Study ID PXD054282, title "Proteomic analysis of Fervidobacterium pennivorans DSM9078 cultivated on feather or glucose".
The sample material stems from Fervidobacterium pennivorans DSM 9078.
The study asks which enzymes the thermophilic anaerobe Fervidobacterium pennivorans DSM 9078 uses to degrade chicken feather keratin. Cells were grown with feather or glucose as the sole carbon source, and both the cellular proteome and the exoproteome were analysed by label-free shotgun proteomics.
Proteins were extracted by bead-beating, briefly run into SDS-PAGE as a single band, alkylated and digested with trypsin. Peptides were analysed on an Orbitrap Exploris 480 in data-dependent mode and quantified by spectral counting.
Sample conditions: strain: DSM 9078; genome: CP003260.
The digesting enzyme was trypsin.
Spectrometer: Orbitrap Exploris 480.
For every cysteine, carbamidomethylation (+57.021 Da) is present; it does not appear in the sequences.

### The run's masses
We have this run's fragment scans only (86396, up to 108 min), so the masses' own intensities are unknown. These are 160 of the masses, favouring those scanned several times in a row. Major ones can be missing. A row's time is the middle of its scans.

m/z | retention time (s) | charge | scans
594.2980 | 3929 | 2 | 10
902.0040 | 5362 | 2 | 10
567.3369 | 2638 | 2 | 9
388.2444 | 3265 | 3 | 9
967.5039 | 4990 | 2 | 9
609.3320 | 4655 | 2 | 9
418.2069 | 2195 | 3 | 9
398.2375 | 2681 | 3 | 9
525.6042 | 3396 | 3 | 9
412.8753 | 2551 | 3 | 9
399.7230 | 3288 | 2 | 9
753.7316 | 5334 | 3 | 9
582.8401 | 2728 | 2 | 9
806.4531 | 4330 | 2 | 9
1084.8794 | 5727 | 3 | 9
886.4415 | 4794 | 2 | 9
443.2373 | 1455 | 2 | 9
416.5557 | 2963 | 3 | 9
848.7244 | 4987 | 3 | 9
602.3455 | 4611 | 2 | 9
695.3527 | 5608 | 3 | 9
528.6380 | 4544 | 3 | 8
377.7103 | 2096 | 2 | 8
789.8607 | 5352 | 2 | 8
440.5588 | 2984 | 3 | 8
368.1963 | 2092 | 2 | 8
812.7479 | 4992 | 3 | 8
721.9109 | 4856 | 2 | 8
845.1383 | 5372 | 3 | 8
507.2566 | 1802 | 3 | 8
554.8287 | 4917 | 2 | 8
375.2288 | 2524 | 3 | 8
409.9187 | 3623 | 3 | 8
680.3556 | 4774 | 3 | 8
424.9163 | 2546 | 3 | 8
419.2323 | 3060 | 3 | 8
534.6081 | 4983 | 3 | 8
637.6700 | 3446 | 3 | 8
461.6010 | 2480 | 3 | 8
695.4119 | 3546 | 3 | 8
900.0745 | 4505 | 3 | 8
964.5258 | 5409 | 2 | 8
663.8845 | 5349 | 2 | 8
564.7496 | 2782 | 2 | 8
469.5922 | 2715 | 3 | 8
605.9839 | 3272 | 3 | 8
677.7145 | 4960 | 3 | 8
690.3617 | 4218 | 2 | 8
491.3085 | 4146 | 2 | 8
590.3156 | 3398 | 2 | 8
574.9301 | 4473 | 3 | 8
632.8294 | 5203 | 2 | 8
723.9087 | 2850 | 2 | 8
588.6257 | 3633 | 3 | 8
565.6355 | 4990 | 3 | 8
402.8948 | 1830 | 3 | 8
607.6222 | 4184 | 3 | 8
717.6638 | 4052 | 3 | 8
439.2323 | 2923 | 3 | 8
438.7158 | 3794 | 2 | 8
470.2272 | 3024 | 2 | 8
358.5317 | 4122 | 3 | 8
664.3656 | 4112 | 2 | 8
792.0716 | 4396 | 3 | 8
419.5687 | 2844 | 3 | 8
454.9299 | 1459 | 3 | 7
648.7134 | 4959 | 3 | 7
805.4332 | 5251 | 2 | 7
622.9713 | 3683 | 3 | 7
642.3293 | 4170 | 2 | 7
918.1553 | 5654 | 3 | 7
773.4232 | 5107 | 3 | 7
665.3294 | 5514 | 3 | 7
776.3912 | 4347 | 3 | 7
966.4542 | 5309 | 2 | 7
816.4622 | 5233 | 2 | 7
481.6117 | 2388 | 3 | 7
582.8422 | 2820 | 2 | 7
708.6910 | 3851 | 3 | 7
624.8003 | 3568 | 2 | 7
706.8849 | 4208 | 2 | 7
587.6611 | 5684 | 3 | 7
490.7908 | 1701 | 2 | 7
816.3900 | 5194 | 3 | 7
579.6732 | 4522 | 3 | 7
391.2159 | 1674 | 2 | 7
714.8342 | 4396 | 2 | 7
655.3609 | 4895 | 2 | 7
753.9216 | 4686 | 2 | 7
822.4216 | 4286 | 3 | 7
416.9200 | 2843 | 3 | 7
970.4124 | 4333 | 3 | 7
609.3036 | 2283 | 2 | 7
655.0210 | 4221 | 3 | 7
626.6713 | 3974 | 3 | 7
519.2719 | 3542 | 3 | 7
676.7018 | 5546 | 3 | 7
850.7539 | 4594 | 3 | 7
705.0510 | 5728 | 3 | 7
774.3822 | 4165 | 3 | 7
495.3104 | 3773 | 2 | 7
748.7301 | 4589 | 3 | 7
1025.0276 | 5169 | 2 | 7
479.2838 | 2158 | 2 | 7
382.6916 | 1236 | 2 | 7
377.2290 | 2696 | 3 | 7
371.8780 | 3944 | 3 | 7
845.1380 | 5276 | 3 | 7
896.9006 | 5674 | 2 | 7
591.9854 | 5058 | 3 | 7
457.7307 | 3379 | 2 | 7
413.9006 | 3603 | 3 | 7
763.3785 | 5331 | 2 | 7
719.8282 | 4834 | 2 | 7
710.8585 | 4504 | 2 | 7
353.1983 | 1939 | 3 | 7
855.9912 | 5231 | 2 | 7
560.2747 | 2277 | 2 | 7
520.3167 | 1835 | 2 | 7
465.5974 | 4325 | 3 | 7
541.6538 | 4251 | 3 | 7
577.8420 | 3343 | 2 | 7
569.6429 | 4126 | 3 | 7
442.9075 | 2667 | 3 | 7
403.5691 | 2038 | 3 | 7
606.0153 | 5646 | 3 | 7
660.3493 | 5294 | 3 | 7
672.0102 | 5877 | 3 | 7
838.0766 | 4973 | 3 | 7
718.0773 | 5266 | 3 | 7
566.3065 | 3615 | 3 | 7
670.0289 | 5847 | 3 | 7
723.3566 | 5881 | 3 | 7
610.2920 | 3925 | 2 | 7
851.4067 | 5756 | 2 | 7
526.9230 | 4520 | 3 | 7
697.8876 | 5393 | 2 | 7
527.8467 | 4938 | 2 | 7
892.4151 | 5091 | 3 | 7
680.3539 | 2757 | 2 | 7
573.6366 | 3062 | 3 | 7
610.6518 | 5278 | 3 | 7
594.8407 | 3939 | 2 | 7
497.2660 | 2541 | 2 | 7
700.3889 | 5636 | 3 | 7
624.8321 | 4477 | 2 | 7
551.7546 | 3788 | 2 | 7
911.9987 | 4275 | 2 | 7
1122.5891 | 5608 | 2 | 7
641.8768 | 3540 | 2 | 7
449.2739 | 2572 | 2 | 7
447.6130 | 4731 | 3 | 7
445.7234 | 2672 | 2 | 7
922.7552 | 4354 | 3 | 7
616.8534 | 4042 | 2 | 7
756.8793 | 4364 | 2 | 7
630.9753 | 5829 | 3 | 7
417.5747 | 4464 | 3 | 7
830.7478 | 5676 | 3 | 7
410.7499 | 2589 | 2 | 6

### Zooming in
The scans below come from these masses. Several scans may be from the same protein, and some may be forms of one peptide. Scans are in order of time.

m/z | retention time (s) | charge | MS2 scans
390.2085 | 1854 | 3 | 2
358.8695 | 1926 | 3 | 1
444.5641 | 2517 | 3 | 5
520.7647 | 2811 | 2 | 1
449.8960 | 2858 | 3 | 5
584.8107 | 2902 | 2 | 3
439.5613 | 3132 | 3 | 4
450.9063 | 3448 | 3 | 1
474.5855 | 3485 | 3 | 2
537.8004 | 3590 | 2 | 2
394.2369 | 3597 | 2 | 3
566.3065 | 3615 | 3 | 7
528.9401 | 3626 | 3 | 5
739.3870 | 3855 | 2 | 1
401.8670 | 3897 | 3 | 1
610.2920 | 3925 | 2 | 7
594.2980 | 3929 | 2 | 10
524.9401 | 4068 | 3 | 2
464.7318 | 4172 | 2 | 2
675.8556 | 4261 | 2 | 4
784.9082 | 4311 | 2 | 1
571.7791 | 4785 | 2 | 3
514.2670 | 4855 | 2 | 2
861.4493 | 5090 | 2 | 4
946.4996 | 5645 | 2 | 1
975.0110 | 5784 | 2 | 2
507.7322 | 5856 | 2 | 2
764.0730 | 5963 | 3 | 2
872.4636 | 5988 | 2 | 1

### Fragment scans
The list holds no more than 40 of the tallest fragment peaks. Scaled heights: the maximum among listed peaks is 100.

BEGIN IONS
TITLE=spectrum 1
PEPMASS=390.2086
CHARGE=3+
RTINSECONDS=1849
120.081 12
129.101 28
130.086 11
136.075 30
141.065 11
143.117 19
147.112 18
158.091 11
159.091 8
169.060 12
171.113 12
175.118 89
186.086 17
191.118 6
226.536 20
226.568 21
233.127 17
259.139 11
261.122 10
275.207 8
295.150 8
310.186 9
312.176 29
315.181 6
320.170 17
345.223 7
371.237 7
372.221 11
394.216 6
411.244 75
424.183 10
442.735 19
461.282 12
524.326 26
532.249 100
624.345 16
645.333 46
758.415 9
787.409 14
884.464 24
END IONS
Peptide matches: {"VANPYYWKK": "very high"}
Fragment annotation:
147.112: y1
275.207: y2
461.282: y3
624.345: y4
787.409: y5
394.216: y5(2+)
884.464: y6
442.735: y6(2+)
171.113: b2
129.101: y1-H2O
130.086: y1-NH3
143.117: a2
424.183: int(PYY)
136.075: Y immonium
159.091: W immonium

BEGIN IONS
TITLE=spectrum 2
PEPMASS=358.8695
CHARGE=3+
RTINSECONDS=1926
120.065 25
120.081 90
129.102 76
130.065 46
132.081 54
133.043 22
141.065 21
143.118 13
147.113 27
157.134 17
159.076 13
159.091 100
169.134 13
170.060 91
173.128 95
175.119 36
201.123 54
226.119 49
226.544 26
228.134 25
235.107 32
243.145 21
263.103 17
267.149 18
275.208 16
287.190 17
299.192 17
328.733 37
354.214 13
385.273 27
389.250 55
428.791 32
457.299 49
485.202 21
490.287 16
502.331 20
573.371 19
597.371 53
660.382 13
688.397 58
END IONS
Peptide matches: {"WTVDAINKK": "very high"}
Fragment annotation:
147.113: y1
275.208: y2
389.250: y3
502.331: y4
573.371: y5
287.190: y5(2+)
688.397: y6
129.102: y1-H2O
159.091: W immonium

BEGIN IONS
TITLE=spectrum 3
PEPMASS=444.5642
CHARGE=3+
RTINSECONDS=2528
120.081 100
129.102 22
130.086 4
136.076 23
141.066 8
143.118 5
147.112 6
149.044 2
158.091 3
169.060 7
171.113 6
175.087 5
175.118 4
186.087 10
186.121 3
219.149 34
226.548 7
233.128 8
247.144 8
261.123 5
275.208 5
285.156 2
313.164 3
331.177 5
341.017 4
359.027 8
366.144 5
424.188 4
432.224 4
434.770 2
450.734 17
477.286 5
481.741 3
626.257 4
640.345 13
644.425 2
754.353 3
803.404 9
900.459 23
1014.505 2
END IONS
Peptide matches: {"FVANPYYW[Oxidation]KK": "high"}
Fragment annotation:
147.112: y1
275.208: y2
477.286: y3
640.345: y4
803.404: y5
900.459: y6
450.734: y6(2+)
1014.505: y7
247.144: b2
432.224: b4
129.102: y1-H2O
130.086: y1-NH3
219.149: a2
143.118: int(VA-CO)
158.091: int(AN-CO)
171.113: int(VA)
186.087: int(AN)
233.128: int(PY-CO)
261.123: int(PY)
285.156: int(VAN)
331.177: int(W[Oxidation]K)
366.144: int(YW[Oxidation])
424.188: int(PYY)
626.257: int(PYYW[Oxidation])
754.353: int(PYYW[Oxidation]K)
120.081: F immonium
136.076: Y immonium

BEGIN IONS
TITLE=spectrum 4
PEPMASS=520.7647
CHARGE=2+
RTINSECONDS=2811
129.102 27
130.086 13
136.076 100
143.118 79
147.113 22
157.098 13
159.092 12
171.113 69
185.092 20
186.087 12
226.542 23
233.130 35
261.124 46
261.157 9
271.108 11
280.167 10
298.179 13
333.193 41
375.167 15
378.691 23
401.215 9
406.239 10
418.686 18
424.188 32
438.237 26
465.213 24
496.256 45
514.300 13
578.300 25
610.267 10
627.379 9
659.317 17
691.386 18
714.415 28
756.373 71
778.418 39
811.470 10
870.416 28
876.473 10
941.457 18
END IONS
Relative to scan 1, this peptide measures about 128.09 Da lighter. The peaks in common include that scan's b2 and y1. Shifted by that mass, divided by the ion's charge: that scan's y3 to 333.193 (y2 here), y4 to 496.256 (y3 here), y5 to 659.317 (y4 here), y6 to 756.373 (y5 here), y6(2+) to 378.691 (y5(2+) here).
Peptide matches: {"VANPYYWK": "very high"}
Fragment annotation:
147.113: y1
333.193: y2
496.256: y3
659.317: y4
756.373: y5
378.691: y5(2+)
870.416: y6
941.457: y7
171.113: b2
129.102: y1-H2O
130.086: y1-NH3
143.118: a2
186.087: int(AN)
233.130: int(PY-CO)
261.124: int(PY)
375.167: int(NPY)
424.188: int(PYY)
610.267: int(PYYW)
136.076: Y immonium
159.092: W immonium

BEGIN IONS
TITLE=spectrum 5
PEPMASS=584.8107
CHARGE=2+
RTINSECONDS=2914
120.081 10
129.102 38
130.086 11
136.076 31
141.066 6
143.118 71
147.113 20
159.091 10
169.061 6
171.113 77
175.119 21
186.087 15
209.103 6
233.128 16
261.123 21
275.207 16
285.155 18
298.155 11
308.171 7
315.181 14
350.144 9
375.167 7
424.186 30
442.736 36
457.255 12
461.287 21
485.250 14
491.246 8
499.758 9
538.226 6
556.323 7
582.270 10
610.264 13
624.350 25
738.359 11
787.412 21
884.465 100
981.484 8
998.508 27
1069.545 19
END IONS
Same neutral mass as scan 1, in a different charge state, but 18 min later. The peaks in common include that scan's b2, y1, y2, y3, y4, y5, y6 and y6(2+).
Peptide matches: {"VANPYYWKK": "very high"}
Fragment annotation:
147.113: y1
275.207: y2
461.287: y3
624.350: y4
787.412: y5
884.465: y6
442.736: y6(2+)
998.508: y7
499.758: y7(2+)
1069.545: y8
171.113: b2
285.155: b3
129.102: y1-H2O
130.086: y1-NH3
981.484: y7-NH3
491.246: y7-NH3(2+)
143.118: a2
186.087: int(AN)
233.128: int(PY-CO)
261.123: int(PY)
315.181: int(WK)
375.167: int(NPY)
424.186: int(PYY)
538.226: int(NPYY)
610.264: int(PYYW)
738.359: int(PYYWK)
136.076: Y immonium
159.091: W immonium

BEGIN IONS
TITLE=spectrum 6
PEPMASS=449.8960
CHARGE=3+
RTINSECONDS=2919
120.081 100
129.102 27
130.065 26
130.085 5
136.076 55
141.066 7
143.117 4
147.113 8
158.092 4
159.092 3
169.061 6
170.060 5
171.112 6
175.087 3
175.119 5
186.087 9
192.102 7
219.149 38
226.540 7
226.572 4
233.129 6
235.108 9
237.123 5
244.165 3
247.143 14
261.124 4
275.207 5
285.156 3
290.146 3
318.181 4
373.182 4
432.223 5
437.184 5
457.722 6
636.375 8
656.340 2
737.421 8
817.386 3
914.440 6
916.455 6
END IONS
Relative to scan 3, the neutral mass is about 16.00 Da heavier. Shared peaks include that scan's b2, b4, y1 and y2. Moved by the same mass: that scan's y4 to 656.340, y6 to 916.455.
Peptide matches: {"FVANPYYW[Dioxidation]KK": "moderate"}
Fragment annotation:
147.113: y1
275.207: y2
656.340: y4
916.455: y6
247.143: b2
318.181: b3
432.223: b4
129.102: y1-H2O
130.085: y1-NH3
219.149: a2
143.117: int(VA-CO)
158.092: int(AN-CO)
171.112: int(VA)
186.087: int(AN)
233.129: int(PY-CO)
261.124: int(PY)
285.156: int(VAN)
120.081: F immonium
136.076: Y immonium
159.092: W immonium

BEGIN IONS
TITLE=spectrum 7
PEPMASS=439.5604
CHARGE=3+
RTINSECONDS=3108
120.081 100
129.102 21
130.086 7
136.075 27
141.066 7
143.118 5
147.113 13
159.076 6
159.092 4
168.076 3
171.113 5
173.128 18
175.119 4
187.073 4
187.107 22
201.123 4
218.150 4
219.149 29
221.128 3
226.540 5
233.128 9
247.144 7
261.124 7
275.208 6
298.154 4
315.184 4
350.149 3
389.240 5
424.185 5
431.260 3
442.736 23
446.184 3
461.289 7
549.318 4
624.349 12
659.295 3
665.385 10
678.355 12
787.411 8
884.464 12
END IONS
Against scan 3, this peptide measures about 15.01 Da lighter. Recurring here: that scan's b2, y1 and y2.
Peptide matches: {"FVAN[Deamidated]PYYWKK": "high"}
Fragment annotation:
147.113: y1
275.208: y2
461.289: y3
624.349: y4
787.411: y5
884.464: y6
442.736: y6(2+)
247.144: b2
129.102: y1-H2O
130.086: y1-NH3
219.149: a2
143.118: int(VA-CO)
159.076: int(AN[Deamidated]-CO)
171.113: int(VA)
187.073: int(AN[Deamidated])
233.128: int(PY-CO)
261.124: int(PY)
350.149: int(YW)
424.185: int(PYY)
120.081: F immonium
136.075: Y immonium
159.092: W immonium

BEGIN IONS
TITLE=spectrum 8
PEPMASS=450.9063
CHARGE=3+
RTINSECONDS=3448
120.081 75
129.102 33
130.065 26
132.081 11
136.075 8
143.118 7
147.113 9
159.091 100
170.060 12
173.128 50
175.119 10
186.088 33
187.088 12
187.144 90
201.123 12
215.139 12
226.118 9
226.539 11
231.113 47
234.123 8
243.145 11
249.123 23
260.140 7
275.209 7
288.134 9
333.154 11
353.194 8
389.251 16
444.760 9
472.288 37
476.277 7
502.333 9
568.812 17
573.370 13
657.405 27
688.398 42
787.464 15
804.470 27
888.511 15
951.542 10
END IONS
Compared with scan 2, this peptide measures about 276.11 Da heavier. Shared peaks include that scan's y1, y2, y3, y4, y5 and y6.
Peptide matches: {"EFWTVDAINKK": "very high"}
Fragment annotation:
147.113: y1
275.209: y2
389.251: y3
502.333: y4
573.370: y5
688.398: y6
787.464: y7
888.511: y8
444.760: y8(2+)
129.102: y1-H2O
249.123: a2
120.081: F immonium
159.091: W immonium

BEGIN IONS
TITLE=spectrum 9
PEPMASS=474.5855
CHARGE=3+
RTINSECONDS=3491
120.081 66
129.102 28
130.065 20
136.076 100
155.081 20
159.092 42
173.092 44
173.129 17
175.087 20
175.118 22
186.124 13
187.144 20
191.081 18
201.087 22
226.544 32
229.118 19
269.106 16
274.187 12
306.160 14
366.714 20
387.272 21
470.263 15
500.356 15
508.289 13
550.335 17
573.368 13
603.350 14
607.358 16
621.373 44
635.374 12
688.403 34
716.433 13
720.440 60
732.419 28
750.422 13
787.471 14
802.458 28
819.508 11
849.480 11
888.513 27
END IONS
Compared with scan 8, the neutral mass is about 71.04 Da heavier. Recurring here: that scan's y5, y6, y7 and y8.
Peptide matches: {"AEFWTVDAINKK": "high"}
Fragment annotation:
573.368: y5
688.403: y6
787.471: y7
888.513: y8
201.087: b2
129.102: y1-H2O
173.092: a2
120.081: F immonium
159.092: W immonium

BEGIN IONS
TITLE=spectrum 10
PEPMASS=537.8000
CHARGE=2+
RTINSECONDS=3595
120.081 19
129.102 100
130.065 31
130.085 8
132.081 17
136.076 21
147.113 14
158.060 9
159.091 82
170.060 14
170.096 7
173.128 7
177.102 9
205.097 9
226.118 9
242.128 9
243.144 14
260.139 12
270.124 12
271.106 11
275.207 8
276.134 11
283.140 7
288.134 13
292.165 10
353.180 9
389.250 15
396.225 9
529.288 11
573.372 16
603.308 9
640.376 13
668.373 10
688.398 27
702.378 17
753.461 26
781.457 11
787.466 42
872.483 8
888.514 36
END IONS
Same neutral mass as scan 2, in a different charge state, but 28 min later. Recurring here: that scan's y1, y2, y3, y5 and y6.
Peptide matches: {"WTVDAINKK": "very high"}
Fragment annotation:
147.113: y1
275.207: y2
389.250: y3
573.372: y5
688.398: y6
787.466: y7
888.514: y8
288.134: b2
129.102: y1-H2O
130.085: y1-NH3
270.124: b2-H2O
260.139: a2
529.288: precursor-NH3(2+)
243.144: int(NK)
159.091: W immonium

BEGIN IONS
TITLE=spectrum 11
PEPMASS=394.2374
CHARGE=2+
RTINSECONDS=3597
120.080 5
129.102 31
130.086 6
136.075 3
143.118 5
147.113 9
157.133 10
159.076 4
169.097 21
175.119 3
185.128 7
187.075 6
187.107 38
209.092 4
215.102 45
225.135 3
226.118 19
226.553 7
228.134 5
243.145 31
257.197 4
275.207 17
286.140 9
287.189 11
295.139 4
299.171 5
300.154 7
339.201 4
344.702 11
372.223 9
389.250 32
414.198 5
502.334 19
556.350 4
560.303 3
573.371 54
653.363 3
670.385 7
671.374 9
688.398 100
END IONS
Against scan 10, this peptide measures about 287.13 Da lighter. The peaks in common include scan 10's y1, y2, y3, y5 and y6.
Peptide matches: {"VDAINKK": "very high"}
Fragment annotation:
147.113: y1
275.207: y2
389.250: y3
502.334: y4
573.371: y5
287.189: y5(2+)
688.398: y6
344.702: y6(2+)
215.102: b2
286.140: b3
129.102: y1-H2O
130.086: y1-NH3
257.197: y2-H2O
372.223: y3-NH3
670.385: y6-H2O
671.374: y6-NH3
187.107: a2
157.133: int(AI-CO)
185.128: int(AI)
228.134: int(IN)
243.145: int(NK)
299.171: int(AIN)
300.154: int(DAI)
414.198: int(DAIN)

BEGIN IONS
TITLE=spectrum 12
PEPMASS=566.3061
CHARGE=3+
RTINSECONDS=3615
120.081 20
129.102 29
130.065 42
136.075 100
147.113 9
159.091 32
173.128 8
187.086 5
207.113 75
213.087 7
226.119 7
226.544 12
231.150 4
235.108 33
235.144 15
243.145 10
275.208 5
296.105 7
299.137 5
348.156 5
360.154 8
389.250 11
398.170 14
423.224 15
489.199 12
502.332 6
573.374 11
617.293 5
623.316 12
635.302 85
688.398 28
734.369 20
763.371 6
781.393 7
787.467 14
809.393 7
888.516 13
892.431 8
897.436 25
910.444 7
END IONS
Against scan 9, this peptide measures about 275.16 Da heavier. The peaks in common include that scan's y5, y6, y7 and y8.
Peptide matches: {"KFAEFWTVDAINKK": "very high"}
Fragment annotation:
147.113: y1
275.208: y2
389.250: y3
502.332: y4
573.374: y5
688.398: y6
787.467: y7
888.516: y8
623.316: b5
809.393: b6
910.444: b7
129.102: y1-H2O
892.431: b7-H2O
348.156: int(FAE)
120.081: F immonium
159.091: W immonium

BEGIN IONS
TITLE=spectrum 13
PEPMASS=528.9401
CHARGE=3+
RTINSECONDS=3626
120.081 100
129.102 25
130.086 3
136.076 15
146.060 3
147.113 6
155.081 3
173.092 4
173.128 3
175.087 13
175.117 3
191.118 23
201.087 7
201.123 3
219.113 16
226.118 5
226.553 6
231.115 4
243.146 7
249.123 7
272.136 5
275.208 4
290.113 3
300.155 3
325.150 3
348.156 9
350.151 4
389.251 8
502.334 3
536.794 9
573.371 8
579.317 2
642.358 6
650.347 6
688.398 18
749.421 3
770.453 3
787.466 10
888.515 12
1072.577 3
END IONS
Compared with scan 12, this peptide measures about 112.10 Da lighter. The peaks in common include that scan's y1, y2, y3, y4, y5, y6, y7 and y8.
Peptide matches: {"FAEFW[Oxidation]TVDAINKK": "moderate"}
Fragment annotation:
147.113: y1
275.208: y2
389.251: y3
502.334: y4
573.371: y5
688.398: y6
787.466: y7
888.515: y8
219.113: b2
348.156: b3
129.102: y1-H2O
130.086: y1-NH3
1072.577: y9-H2O
536.794: y9-H2O(2+)
191.118: a2
173.092: int(AE-CO)
173.128: int(TV-CO)
201.087: int(AE)
201.123: int(TV)
243.146: int(NK)
300.155: int(DAI)
350.151: int(FW[Oxidation])
120.081: F immonium

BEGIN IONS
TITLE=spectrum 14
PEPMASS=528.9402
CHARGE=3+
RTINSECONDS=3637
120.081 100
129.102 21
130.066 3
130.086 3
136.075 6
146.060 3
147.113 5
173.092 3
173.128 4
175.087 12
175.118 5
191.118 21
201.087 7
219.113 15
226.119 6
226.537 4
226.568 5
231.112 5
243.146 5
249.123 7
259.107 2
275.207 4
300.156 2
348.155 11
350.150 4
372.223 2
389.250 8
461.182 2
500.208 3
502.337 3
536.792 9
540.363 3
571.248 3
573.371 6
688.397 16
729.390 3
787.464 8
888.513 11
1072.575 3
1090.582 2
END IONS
Against scan 12, this peptide measures about 112.10 Da lighter. The peaks in common include that scan's y1, y2, y3, y4, y5, y6, y7 and y8.
Peptide matches: {"FAEFW[Oxidation]TVDAINKK": "high"}
Fragment annotation:
147.113: y1
275.207: y2
389.250: y3
502.337: y4
573.371: y5
688.397: y6
787.464: y7
888.513: y8
1090.582: y9
219.113: b2
348.155: b3
129.102: y1-H2O
130.086: y1-NH3
372.223: y3-NH3
1072.575: y9-H2O
536.792: y9-H2O(2+)
191.118: a2
173.092: int(AE-CO)
201.087: int(AE)
243.146: int(NK)
300.156: int(DAI)
350.150: int(FW[Oxidation])
120.081: F immonium

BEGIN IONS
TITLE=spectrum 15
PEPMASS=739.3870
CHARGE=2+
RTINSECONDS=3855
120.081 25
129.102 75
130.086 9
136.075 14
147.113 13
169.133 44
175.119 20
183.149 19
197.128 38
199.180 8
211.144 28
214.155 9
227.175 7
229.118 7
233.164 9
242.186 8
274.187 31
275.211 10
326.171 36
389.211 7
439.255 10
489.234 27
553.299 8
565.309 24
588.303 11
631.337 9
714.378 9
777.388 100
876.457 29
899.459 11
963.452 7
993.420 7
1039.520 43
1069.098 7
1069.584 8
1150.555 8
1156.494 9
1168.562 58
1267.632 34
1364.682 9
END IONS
Peptide matches: {"IPVEYVPDQYVR": "very high"}
Fragment annotation:
175.119: y1
274.187: y2
565.309: y4
777.388: y6
876.457: y7
1039.520: y8
1168.562: y9
1267.632: y10
1364.682: y11
211.144: b2
439.255: b4
1150.555: y9-H2O
183.149: a2
169.133: int(PV-CO)
197.128: int(PV)
229.118: int(VE)
326.171: int(PVE)
489.234: int(PVEY)
588.303: int(PVEYV)
136.075: Y immonium

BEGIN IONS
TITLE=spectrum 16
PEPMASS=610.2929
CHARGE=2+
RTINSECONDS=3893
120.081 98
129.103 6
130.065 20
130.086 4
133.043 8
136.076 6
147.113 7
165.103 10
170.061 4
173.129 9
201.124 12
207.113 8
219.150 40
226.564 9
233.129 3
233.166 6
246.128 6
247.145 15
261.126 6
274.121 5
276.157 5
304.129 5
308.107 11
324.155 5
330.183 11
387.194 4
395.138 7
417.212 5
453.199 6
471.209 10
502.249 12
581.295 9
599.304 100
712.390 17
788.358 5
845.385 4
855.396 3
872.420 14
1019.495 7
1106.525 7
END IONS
Peptide matches: {"FVANPYYW[Dioxidation]K": "low"}
Fragment annotation:
147.113: y1
788.358: y5
247.145: b2
855.396: b7
129.103: y1-H2O
130.086: y1-NH3
219.150: a2
120.081: F immonium
136.076: Y immonium

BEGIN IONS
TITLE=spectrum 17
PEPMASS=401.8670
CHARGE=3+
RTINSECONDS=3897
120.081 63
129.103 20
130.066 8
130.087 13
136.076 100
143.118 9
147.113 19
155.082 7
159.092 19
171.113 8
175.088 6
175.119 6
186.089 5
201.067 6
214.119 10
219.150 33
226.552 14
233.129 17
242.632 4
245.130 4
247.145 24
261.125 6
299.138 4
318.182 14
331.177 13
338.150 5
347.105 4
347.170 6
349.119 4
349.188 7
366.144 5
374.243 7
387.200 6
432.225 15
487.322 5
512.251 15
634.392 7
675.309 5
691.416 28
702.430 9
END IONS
Compared with scan 3, this peptide measures about 128.09 Da lighter. Recurring here: scan 3's b2, b4 and y1. Shifted by that mass: that scan's y3 to 349.188 (y2 here), y4 to 512.251 (y3 here), y5 to 675.309 (y4 here).
Peptide matches: {"FVANPYYW[Oxidation]K": "high"}
Fragment annotation:
147.113: y1
349.188: y2
512.251: y3
675.309: y4
247.145: b2
318.182: b3
432.225: b4
129.103: y1-H2O
130.087: y1-NH3
331.177: y2-H2O
219.150: a2
143.118: int(VA-CO)
171.113: int(VA)
186.089: int(AN)
233.129: int(PY-CO)
261.125: int(PY)
338.150: int(YW[Oxidation]-CO)
366.144: int(YW[Oxidation])
120.081: F immonium
136.076: Y immonium
159.092: W immonium

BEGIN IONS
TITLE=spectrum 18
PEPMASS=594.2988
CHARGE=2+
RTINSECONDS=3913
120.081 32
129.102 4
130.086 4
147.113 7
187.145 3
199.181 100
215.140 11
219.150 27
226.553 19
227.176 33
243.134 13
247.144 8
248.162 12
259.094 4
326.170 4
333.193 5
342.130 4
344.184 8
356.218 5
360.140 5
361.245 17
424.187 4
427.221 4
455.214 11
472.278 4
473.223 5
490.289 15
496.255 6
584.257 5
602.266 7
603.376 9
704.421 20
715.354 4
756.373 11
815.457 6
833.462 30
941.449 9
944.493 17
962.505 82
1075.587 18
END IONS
Against scan 17, the neutral mass is about 16.00 Da lighter. The peaks in common include that scan's b2 and y1. Shifted by that mass: that scan's y2 to 333.193, y3 to 496.255.
Peptide matches: {"FVANPYYWK": "very high"}
Fragment annotation:
147.113: y1
333.193: y2
496.255: y3
756.373: y5
941.449: y7
247.144: b2
129.102: y1-H2O
130.086: y1-NH3
219.150: a2
120.081: F immonium
Likely also present: LLEETLELTK (2+), giving b2 227.176, y2 248.162, b3 356.218, y3 361.245, y4 490.289, y5 603.376, y6 704.421, y7 833.462, y8 962.505, y9 1075.587

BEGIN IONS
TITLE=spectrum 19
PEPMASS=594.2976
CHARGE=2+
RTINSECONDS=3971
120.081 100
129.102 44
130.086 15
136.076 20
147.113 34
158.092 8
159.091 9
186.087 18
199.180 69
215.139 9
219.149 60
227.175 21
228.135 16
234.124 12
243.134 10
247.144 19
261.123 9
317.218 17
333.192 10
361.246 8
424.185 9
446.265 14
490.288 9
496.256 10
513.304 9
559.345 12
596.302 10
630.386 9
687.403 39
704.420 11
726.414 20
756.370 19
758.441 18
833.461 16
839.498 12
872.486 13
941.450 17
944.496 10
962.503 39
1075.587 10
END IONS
The same precursor as scan 18. Shared peaks include that scan's b2, y1, y2, y3, y5 and y7.
Peptide matches: {"FVANPYYWK": "very high"}
Fragment annotation:
147.113: y1
333.192: y2
496.256: y3
756.370: y5
941.450: y7
247.144: b2
129.102: y1-H2O
130.086: y1-NH3
219.149: a2
424.185: int(PYY)
120.081: F immonium
136.076: Y immonium
159.091: W immonium
Likely also present: INVKDVGLANAGAIEGLK (3+), giving b2 228.135, y3 317.218, y5 559.345, y6 630.386, y7 687.403, b7 726.414, y8 758.441, b8 839.498, y9 872.486

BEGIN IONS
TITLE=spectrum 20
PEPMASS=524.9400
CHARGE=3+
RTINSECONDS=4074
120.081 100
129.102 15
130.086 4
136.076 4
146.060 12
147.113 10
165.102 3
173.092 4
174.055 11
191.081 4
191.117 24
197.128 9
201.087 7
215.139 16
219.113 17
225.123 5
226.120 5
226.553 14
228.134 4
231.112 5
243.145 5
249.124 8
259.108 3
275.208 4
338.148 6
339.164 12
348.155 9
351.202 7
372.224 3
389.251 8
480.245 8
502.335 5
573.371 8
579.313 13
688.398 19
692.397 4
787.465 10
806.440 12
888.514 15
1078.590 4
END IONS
Against scan 14, this peptide measures about 12.00 Da lighter. Shared peaks include that scan's y1, y2, y3, y4, y5, y6, y7 and y8. Moved by the same mass: that scan's y9 to 1078.590.
Peptide matches: {"FAEFW[Trp->Kynurenin]TVDAINKK": "high"}
Fragment annotation:
147.113: y1
275.208: y2
389.251: y3
502.335: y4
573.371: y5
688.398: y6
787.465: y7
888.514: y8
1078.590: y9
219.113: b2
348.155: b3
129.102: y1-H2O
130.086: y1-NH3
372.224: y3-NH3
191.117: a2
173.092: int(AE-CO)
201.087: int(AE)
228.134: int(IN)
243.145: int(NK)
338.148: int(FW[Trp->Kynurenin])
120.081: F immonium

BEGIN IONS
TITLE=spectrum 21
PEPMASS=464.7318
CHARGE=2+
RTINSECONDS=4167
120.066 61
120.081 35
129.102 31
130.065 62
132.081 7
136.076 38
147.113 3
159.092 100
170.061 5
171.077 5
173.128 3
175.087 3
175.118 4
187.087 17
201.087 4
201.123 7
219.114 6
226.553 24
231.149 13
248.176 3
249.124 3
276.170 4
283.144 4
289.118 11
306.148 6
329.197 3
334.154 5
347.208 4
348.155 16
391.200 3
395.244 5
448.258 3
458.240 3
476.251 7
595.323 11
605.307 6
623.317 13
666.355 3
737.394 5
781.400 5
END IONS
Peptide matches: {"KFAEFWT": "very high"}
Fragment annotation:
120.066: y1
306.148: y2
276.170: b2
347.208: b3
476.251: b4
623.317: b5
329.197: b3-H2O
458.240: b4-H2O
605.307: b5-H2O
248.176: a2
448.258: a4
595.323: a5
201.087: int(AE)
219.114: int(FA)
334.154: int(FW)
348.155: int(FAE)
120.081: F immonium
159.092: W immonium

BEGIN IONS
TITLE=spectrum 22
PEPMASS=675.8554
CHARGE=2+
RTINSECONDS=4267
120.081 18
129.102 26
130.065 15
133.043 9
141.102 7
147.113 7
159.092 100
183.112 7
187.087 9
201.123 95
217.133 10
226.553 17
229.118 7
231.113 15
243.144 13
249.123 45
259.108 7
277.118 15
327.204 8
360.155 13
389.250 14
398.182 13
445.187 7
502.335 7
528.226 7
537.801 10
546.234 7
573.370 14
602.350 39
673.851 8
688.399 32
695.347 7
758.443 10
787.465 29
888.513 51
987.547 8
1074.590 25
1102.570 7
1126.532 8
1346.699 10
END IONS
Same neutral mass as scan 8, in a different charge state, but 14 min later. The peaks in common include that scan's y1, y3, y4, y5, y6, y7 and y8.
Peptide matches: {"EFWTVDAINKK": "very high"}
Fragment annotation:
147.113: y1
389.250: y3
502.335: y4
573.370: y5
688.399: y6
787.465: y7
888.513: y8
1074.590: y9
537.801: y9(2+)
277.118: b2
129.102: y1-H2O
259.108: b2-H2O
445.187: b3-H2O
546.234: b4-H2O
249.123: a2
183.112: int(TV-H2O)
201.123: int(TV)
243.144: int(NK)
120.081: F immonium
159.092: W immonium

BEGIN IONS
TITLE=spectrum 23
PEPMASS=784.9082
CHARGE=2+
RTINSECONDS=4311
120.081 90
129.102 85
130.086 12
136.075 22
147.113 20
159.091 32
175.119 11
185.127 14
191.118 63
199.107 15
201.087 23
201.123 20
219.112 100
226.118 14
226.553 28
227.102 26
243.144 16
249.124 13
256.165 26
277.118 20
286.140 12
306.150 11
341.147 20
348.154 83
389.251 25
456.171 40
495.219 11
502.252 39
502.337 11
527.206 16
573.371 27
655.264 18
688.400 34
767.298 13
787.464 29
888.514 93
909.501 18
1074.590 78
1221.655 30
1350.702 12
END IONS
Compared with scan 20, this peptide measures about 4.00 Da lighter. Shared peaks include scan 20's b3, y1, y3, y4, y5, y6, y7 and y8. Moved by the same mass: that scan's y9 to 1074.590.
Peptide matches: {"FAEFWTVDAINKK": "very high"}
Fragment annotation:
147.113: y1
389.251: y3
502.337: y4
573.371: y5
688.400: y6
787.464: y7
888.514: y8
1074.590: y9
1221.655: y10
1350.702: y11
219.112: b2
348.154: b3
495.219: b4
129.102: y1-H2O
130.086: y1-NH3
191.118: a2
185.127: int(AI)
201.087: int(AE)
201.123: int(TV)
243.144: int(NK)
249.124: int(EF-CO)
277.118: int(EF)
286.140: int(VDA)
120.081: F immonium
159.091: W immonium

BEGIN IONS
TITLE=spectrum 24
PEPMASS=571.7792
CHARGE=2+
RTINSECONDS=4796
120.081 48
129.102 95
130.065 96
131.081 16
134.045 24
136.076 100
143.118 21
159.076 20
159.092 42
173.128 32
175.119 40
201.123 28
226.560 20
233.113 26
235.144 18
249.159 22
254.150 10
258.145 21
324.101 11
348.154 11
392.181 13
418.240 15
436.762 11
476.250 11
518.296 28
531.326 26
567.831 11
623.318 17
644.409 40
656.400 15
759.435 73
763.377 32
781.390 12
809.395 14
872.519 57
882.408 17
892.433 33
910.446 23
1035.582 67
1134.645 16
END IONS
Relative to scan 12, this peptide measures about 554.35 Da lighter. Recurring here: that scan's b5, b6 and b7. Shifted by that mass: that scan's y6 to 134.045 (y1 here), y7 to 233.113 (y2 here).
Peptide matches: {"KFAEFWTVD": "very high"}
Fragment annotation:
134.045: y1
233.113: y2
476.250: b4
623.318: b5
809.395: b6
910.446: b7
892.433: b7-H2O
120.081: F immonium
159.092: W immonium

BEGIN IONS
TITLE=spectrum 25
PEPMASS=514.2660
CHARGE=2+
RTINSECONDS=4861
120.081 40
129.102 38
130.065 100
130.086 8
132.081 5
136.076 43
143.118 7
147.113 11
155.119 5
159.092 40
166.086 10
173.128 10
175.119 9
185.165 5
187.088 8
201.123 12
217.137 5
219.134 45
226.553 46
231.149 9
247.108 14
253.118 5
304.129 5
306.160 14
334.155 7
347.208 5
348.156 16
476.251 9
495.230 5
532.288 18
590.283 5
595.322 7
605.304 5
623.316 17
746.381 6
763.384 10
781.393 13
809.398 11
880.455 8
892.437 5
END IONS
Against scan 21, this peptide measures about 99.07 Da heavier. The peaks in common include that scan's b3, b4 and b5. Moved by the same mass: scan 21's y1 to 219.134 (y2 here).
Peptide matches: {"KFAEFWTV": "high"}
Fragment annotation:
219.134: y2
347.208: b3
476.251: b4
623.316: b5
809.398: b6
201.123: y2-H2O
605.304: b5-H2O
892.437: b7-H2O
595.322: a5
348.156: int(FAE)
120.081: F immonium
159.092: W immonium

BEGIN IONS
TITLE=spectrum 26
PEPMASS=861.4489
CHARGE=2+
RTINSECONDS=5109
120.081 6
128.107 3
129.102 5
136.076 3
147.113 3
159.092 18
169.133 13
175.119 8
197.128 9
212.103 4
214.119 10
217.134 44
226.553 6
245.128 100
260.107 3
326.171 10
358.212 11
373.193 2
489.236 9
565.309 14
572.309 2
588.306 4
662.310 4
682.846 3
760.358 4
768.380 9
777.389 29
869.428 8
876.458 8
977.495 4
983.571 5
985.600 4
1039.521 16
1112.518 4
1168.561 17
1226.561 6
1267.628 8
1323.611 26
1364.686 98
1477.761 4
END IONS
Relative to scan 15, the neutral mass is about 244.12 Da heavier. Recurring here: scan 15's y1, y4, y6, y7, y8, y9, y10 and y11.
Peptide matches: {"PFIPVEYVPDQYVR": "very high"}
Fragment annotation:
175.119: y1
565.309: y4
777.389: y6
876.458: y7
1039.521: y8
1168.561: y9
1267.628: y10
1364.686: y11
682.846: y11(2+)
1477.761: y12
245.128: b2
358.212: b3
760.358: y6-NH3
217.134: a2
169.133: int(PV-CO)
197.128: int(PV)
326.171: int(PVE)
489.236: int(PVEY)
588.306: int(PVEYV)
120.081: F immonium
136.076: Y immonium

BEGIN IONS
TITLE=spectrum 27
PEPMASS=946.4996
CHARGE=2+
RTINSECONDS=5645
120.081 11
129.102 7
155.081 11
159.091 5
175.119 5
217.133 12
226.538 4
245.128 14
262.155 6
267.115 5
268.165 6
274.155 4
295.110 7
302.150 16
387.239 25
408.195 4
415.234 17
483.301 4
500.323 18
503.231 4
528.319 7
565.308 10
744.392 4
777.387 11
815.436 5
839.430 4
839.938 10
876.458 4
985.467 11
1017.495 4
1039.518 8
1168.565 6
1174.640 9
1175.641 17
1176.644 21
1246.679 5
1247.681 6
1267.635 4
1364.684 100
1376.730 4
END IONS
Relative to scan 26, the neutral mass is about 170.10 Da heavier. The peaks in common include scan 26's y1, y4, y6, y7, y8, y9, y10 and y11. Shifted by that mass: that scan's b2 to 415.234 (b4 here), b3 to 528.319 (b5 here).
Peptide matches: {"LGPFIPVEYVPDQYVR": "very high"}
Fragment annotation:
175.119: y1
565.308: y4
777.387: y6
876.458: y7
1039.518: y8
1168.565: y9
1267.635: y10
1364.684: y11
268.165: b3
415.234: b4
528.319: b5
387.239: a4
500.323: a5
155.081: int(GP)
217.133: int(PF-CO)
245.128: int(PF)
302.150: int(GPF)
120.081: F immonium

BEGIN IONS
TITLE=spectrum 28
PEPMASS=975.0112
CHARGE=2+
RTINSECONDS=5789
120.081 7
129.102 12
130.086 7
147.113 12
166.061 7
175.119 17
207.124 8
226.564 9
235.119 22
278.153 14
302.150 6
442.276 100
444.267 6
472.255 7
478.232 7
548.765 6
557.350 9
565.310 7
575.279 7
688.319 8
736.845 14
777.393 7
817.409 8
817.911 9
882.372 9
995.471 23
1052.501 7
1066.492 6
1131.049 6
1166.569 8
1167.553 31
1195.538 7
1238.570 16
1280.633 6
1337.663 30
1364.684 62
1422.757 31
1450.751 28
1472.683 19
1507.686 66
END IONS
Compared with scan 27, the neutral mass is about 57.02 Da heavier. Shared peaks include that scan's y1, y4, y6 and y11. Moved by the same mass: scan 27's b4 to 472.255 (b5 here).
Peptide matches: {"GLGPFIPVEYVPDQYVR": "moderate"}
Fragment annotation:
175.119: y1
565.310: y4
777.393: y6
1364.684: y11
472.255: b5
120.081: F immonium

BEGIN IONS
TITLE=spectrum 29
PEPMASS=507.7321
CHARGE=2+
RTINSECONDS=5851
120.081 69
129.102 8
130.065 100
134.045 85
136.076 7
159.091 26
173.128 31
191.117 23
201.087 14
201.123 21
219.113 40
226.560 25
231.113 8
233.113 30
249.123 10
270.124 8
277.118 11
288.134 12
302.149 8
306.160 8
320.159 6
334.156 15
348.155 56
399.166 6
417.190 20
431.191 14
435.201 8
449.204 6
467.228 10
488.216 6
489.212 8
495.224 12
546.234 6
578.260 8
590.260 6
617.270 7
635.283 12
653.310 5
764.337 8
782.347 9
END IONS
Against scan 24, this peptide measures about 128.09 Da lighter. The peaks in common include that scan's y1 and y2. Shifted by that mass: scan 24's b4 to 348.155 (b3 here), b5 to 495.224 (b4 here), b7 to 782.347 (b6 here).
Peptide matches: {"FAEFWTVD": "very high"}
Fragment annotation:
134.045: y1
233.113: y2
219.113: b2
348.155: b3
495.224: b4
782.347: b6
764.337: b6-H2O
191.117: a2
320.159: a3
467.228: a4
173.128: int(TV-CO)
201.087: int(AE)
201.123: int(TV)
249.123: int(EF-CO)
270.124: int(WT-H2O)
277.118: int(EF)
288.134: int(WT)
306.160: int(FW-CO)
334.156: int(FW)
417.190: int(FWT-H2O)
435.201: int(FWT)
120.081: F immonium
159.091: W immonium

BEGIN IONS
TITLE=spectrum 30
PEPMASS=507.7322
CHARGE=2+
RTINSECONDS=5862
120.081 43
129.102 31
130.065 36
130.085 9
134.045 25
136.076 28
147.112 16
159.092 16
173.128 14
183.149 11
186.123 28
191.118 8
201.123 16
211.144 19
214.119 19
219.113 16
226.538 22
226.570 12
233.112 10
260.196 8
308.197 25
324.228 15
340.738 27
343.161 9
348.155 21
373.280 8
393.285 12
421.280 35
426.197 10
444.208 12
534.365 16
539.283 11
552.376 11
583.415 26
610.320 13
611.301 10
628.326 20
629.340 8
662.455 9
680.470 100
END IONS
Peptide matches: {"FAEFWTVD": "low"}
Fragment annotation:
134.045: y1
233.112: y2
219.113: b2
348.155: b3
191.118: a2
120.081: F immonium
159.092: W immonium

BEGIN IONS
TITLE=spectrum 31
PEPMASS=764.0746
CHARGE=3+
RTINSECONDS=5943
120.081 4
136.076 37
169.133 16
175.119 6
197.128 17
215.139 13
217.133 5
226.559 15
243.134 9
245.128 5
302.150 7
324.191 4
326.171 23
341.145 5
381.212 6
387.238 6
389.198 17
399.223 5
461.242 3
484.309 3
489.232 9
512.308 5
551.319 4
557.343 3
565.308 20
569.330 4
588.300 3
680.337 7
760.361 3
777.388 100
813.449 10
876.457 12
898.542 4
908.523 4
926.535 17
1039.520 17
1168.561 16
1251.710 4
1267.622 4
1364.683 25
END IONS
Compared with scan 27, the neutral mass is about 398.22 Da heavier. Recurring here: that scan's y1, y4, y6, y7, y8, y9, y10 and y11. Shifted by that mass: that scan's b4 to 813.449 (b8 here), b5 to 926.535 (b9 here).
Peptide matches: {"EIVGLGPFIPVEYVPDQYVR": "very high"}
Fragment annotation:
175.119: y1
565.308: y4
680.337: y5
777.388: y6
389.198: y6(2+)
876.457: y7
1039.520: y8
1168.561: y9
1267.622: y10
1364.683: y11
243.134: b2
399.223: b4
512.308: b5
569.330: b6
813.449: b8
926.535: b9
760.361: y6-NH3
324.191: b3-H2O
381.212: b4-H2O
551.319: b6-H2O
908.523: b9-H2O
215.139: a2
484.309: a5
898.542: a9
169.133: int(PV-CO)
197.128: int(PV)
217.133: int(PF-CO)
245.128: int(PF)
302.150: int(GPF)
326.171: int(PVE)
341.145: int(PDQ)
489.232: int(PVEY)
588.300: int(PVEYV)
120.081: F immonium
136.076: Y immonium

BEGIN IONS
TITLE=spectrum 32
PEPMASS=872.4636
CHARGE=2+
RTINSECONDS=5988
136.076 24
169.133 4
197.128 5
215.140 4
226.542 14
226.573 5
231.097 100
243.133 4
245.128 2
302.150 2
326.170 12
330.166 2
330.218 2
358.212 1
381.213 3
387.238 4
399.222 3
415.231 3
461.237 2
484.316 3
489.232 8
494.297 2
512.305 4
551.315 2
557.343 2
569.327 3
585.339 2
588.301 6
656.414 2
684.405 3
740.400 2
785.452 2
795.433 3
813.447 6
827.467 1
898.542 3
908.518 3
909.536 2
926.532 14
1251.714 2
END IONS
Against scan 31, this peptide measures about 546.29 Da lighter. Recurring here: that scan's b2, b4, b5, b6, b8 and b9. Shifted by that mass: that scan's y6 to 231.097 (y2 here), y7 to 330.166 (y3 here).
Peptide matches: {"EIVGLGPFIPVEYVPD": "very high"}
Fragment annotation:
231.097: y2
330.166: y3
243.133: b2
399.222: b4
512.305: b5
569.327: b6
813.447: b8
926.532: b9
381.213: b4-H2O
494.297: b5-H2O
551.315: b6-H2O
795.433: b8-H2O
908.518: b9-H2O
215.140: a2
785.452: a8
898.542: a9
169.133: int(PV-CO)
197.128: int(PV)
245.128: int(PF)
302.150: int(GPF)
326.170: int(PVE)
358.212: int(PFI)
415.231: int(LGPF)
489.232: int(PVEY)
588.301: int(PVEYV)
136.076: Y immonium

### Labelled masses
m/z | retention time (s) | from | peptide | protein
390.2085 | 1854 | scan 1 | VANPYYWKK | ABC-type dipeptide transport system, periplasmic component (H9UEE5)
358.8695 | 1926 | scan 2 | WTVDAINKK | ABC-type dipeptide transport system, periplasmic component (H9UEE5)
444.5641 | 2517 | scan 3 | FVANPYYW[Oxidation]KK | ABC-type dipeptide transport system, periplasmic component (H9UEE5)
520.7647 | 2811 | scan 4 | VANPYYWK | ABC-type dipeptide transport system, periplasmic component (H9UEE5)
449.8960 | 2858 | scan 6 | FVANPYYW[Dioxidation]KK (uncertain) | ABC-type dipeptide transport system, periplasmic component (H9UEE5), if the peptide is right
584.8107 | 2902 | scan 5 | VANPYYWKK | ABC-type dipeptide transport system, periplasmic component (H9UEE5)
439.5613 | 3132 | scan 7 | FVAN[Deamidated]PYYWKK | ABC-type dipeptide transport system, periplasmic component (H9UEE5)
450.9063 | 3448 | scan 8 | EFWTVDAINKK | ABC-type dipeptide transport system, periplasmic component (H9UEE5)
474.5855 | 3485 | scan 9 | AEFWTVDAINKK | ABC-type dipeptide transport system, periplasmic component (H9UEE5)
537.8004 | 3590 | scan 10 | WTVDAINKK | ABC-type dipeptide transport system, periplasmic component (H9UEE5)
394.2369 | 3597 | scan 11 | VDAINKK | ABC-type dipeptide transport system, periplasmic component (H9UEE5)
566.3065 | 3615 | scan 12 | KFAEFWTVDAINKK | ABC-type dipeptide transport system, periplasmic component (H9UEE5)
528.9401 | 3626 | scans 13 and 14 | FAEFW[Oxidation]TVDAINKK | ABC-type dipeptide transport system, periplasmic component (H9UEE5)
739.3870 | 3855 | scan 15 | IPVEYVPDQYVR | ABC-type dipeptide transport system, periplasmic component (H9UEE5)
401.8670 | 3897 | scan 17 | FVANPYYW[Oxidation]K | ABC-type dipeptide transport system, periplasmic component (H9UEE5)
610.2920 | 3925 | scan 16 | FVANPYYW[Dioxidation]K (only a guess) | ABC-type dipeptide transport system, periplasmic component (H9UEE5), if the peptide is right
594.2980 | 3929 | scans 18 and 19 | FVANPYYWK | ABC-type dipeptide transport system, periplasmic component (H9UEE5)
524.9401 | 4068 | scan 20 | FAEFW[Trp->Kynurenin]TVDAINKK | ABC-type dipeptide transport system, periplasmic component (H9UEE5)
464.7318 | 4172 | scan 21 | KFAEFWT | ABC-type dipeptide transport system, periplasmic component (H9UEE5)
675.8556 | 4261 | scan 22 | EFWTVDAINKK | ABC-type dipeptide transport system, periplasmic component (H9UEE5)
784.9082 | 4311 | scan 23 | FAEFWTVDAINKK | ABC-type dipeptide transport system, periplasmic component (H9UEE5)
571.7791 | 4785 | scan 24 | KFAEFWTVD | ABC-type dipeptide transport system, periplasmic component (H9UEE5)
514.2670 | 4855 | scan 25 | KFAEFWTV | ABC-type dipeptide transport system, periplasmic component (H9UEE5)
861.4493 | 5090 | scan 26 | PFIPVEYVPDQYVR | ABC-type dipeptide transport system, periplasmic component (H9UEE5)
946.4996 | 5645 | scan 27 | LGPFIPVEYVPDQYVR | ABC-type dipeptide transport system, periplasmic component (H9UEE5)
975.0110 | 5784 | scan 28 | GLGPFIPVEYVPDQYVR (uncertain) | ABC-type dipeptide transport system, periplasmic component (H9UEE5), if the peptide is right
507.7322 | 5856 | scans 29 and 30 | FAEFWTVD | ABC-type dipeptide transport system, periplasmic component (H9UEE5)
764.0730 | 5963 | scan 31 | EIVGLGPFIPVEYVPDQYVR | ABC-type dipeptide transport system, periplasmic component (H9UEE5)
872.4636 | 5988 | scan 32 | EIVGLGPFIPVEYVPD | ABC-type dipeptide transport system, periplasmic component (H9UEE5)

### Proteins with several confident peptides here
- Scans 1, 2, 3, 4, 5, 7, 8, 9, 10, 11, 12, 14, 15, 17, 18, 19, 20, 21, 22, 23, 24, 25, 26, 27, 29, 31 and 32: 19 peptides of ABC-type dipeptide transport system, periplasmic component (Ferpe_1837, H9UEE5). These scans cover residues 194-237 of its 577 residues. Scans 6, 13, 16, 28 and 30 may belong here too.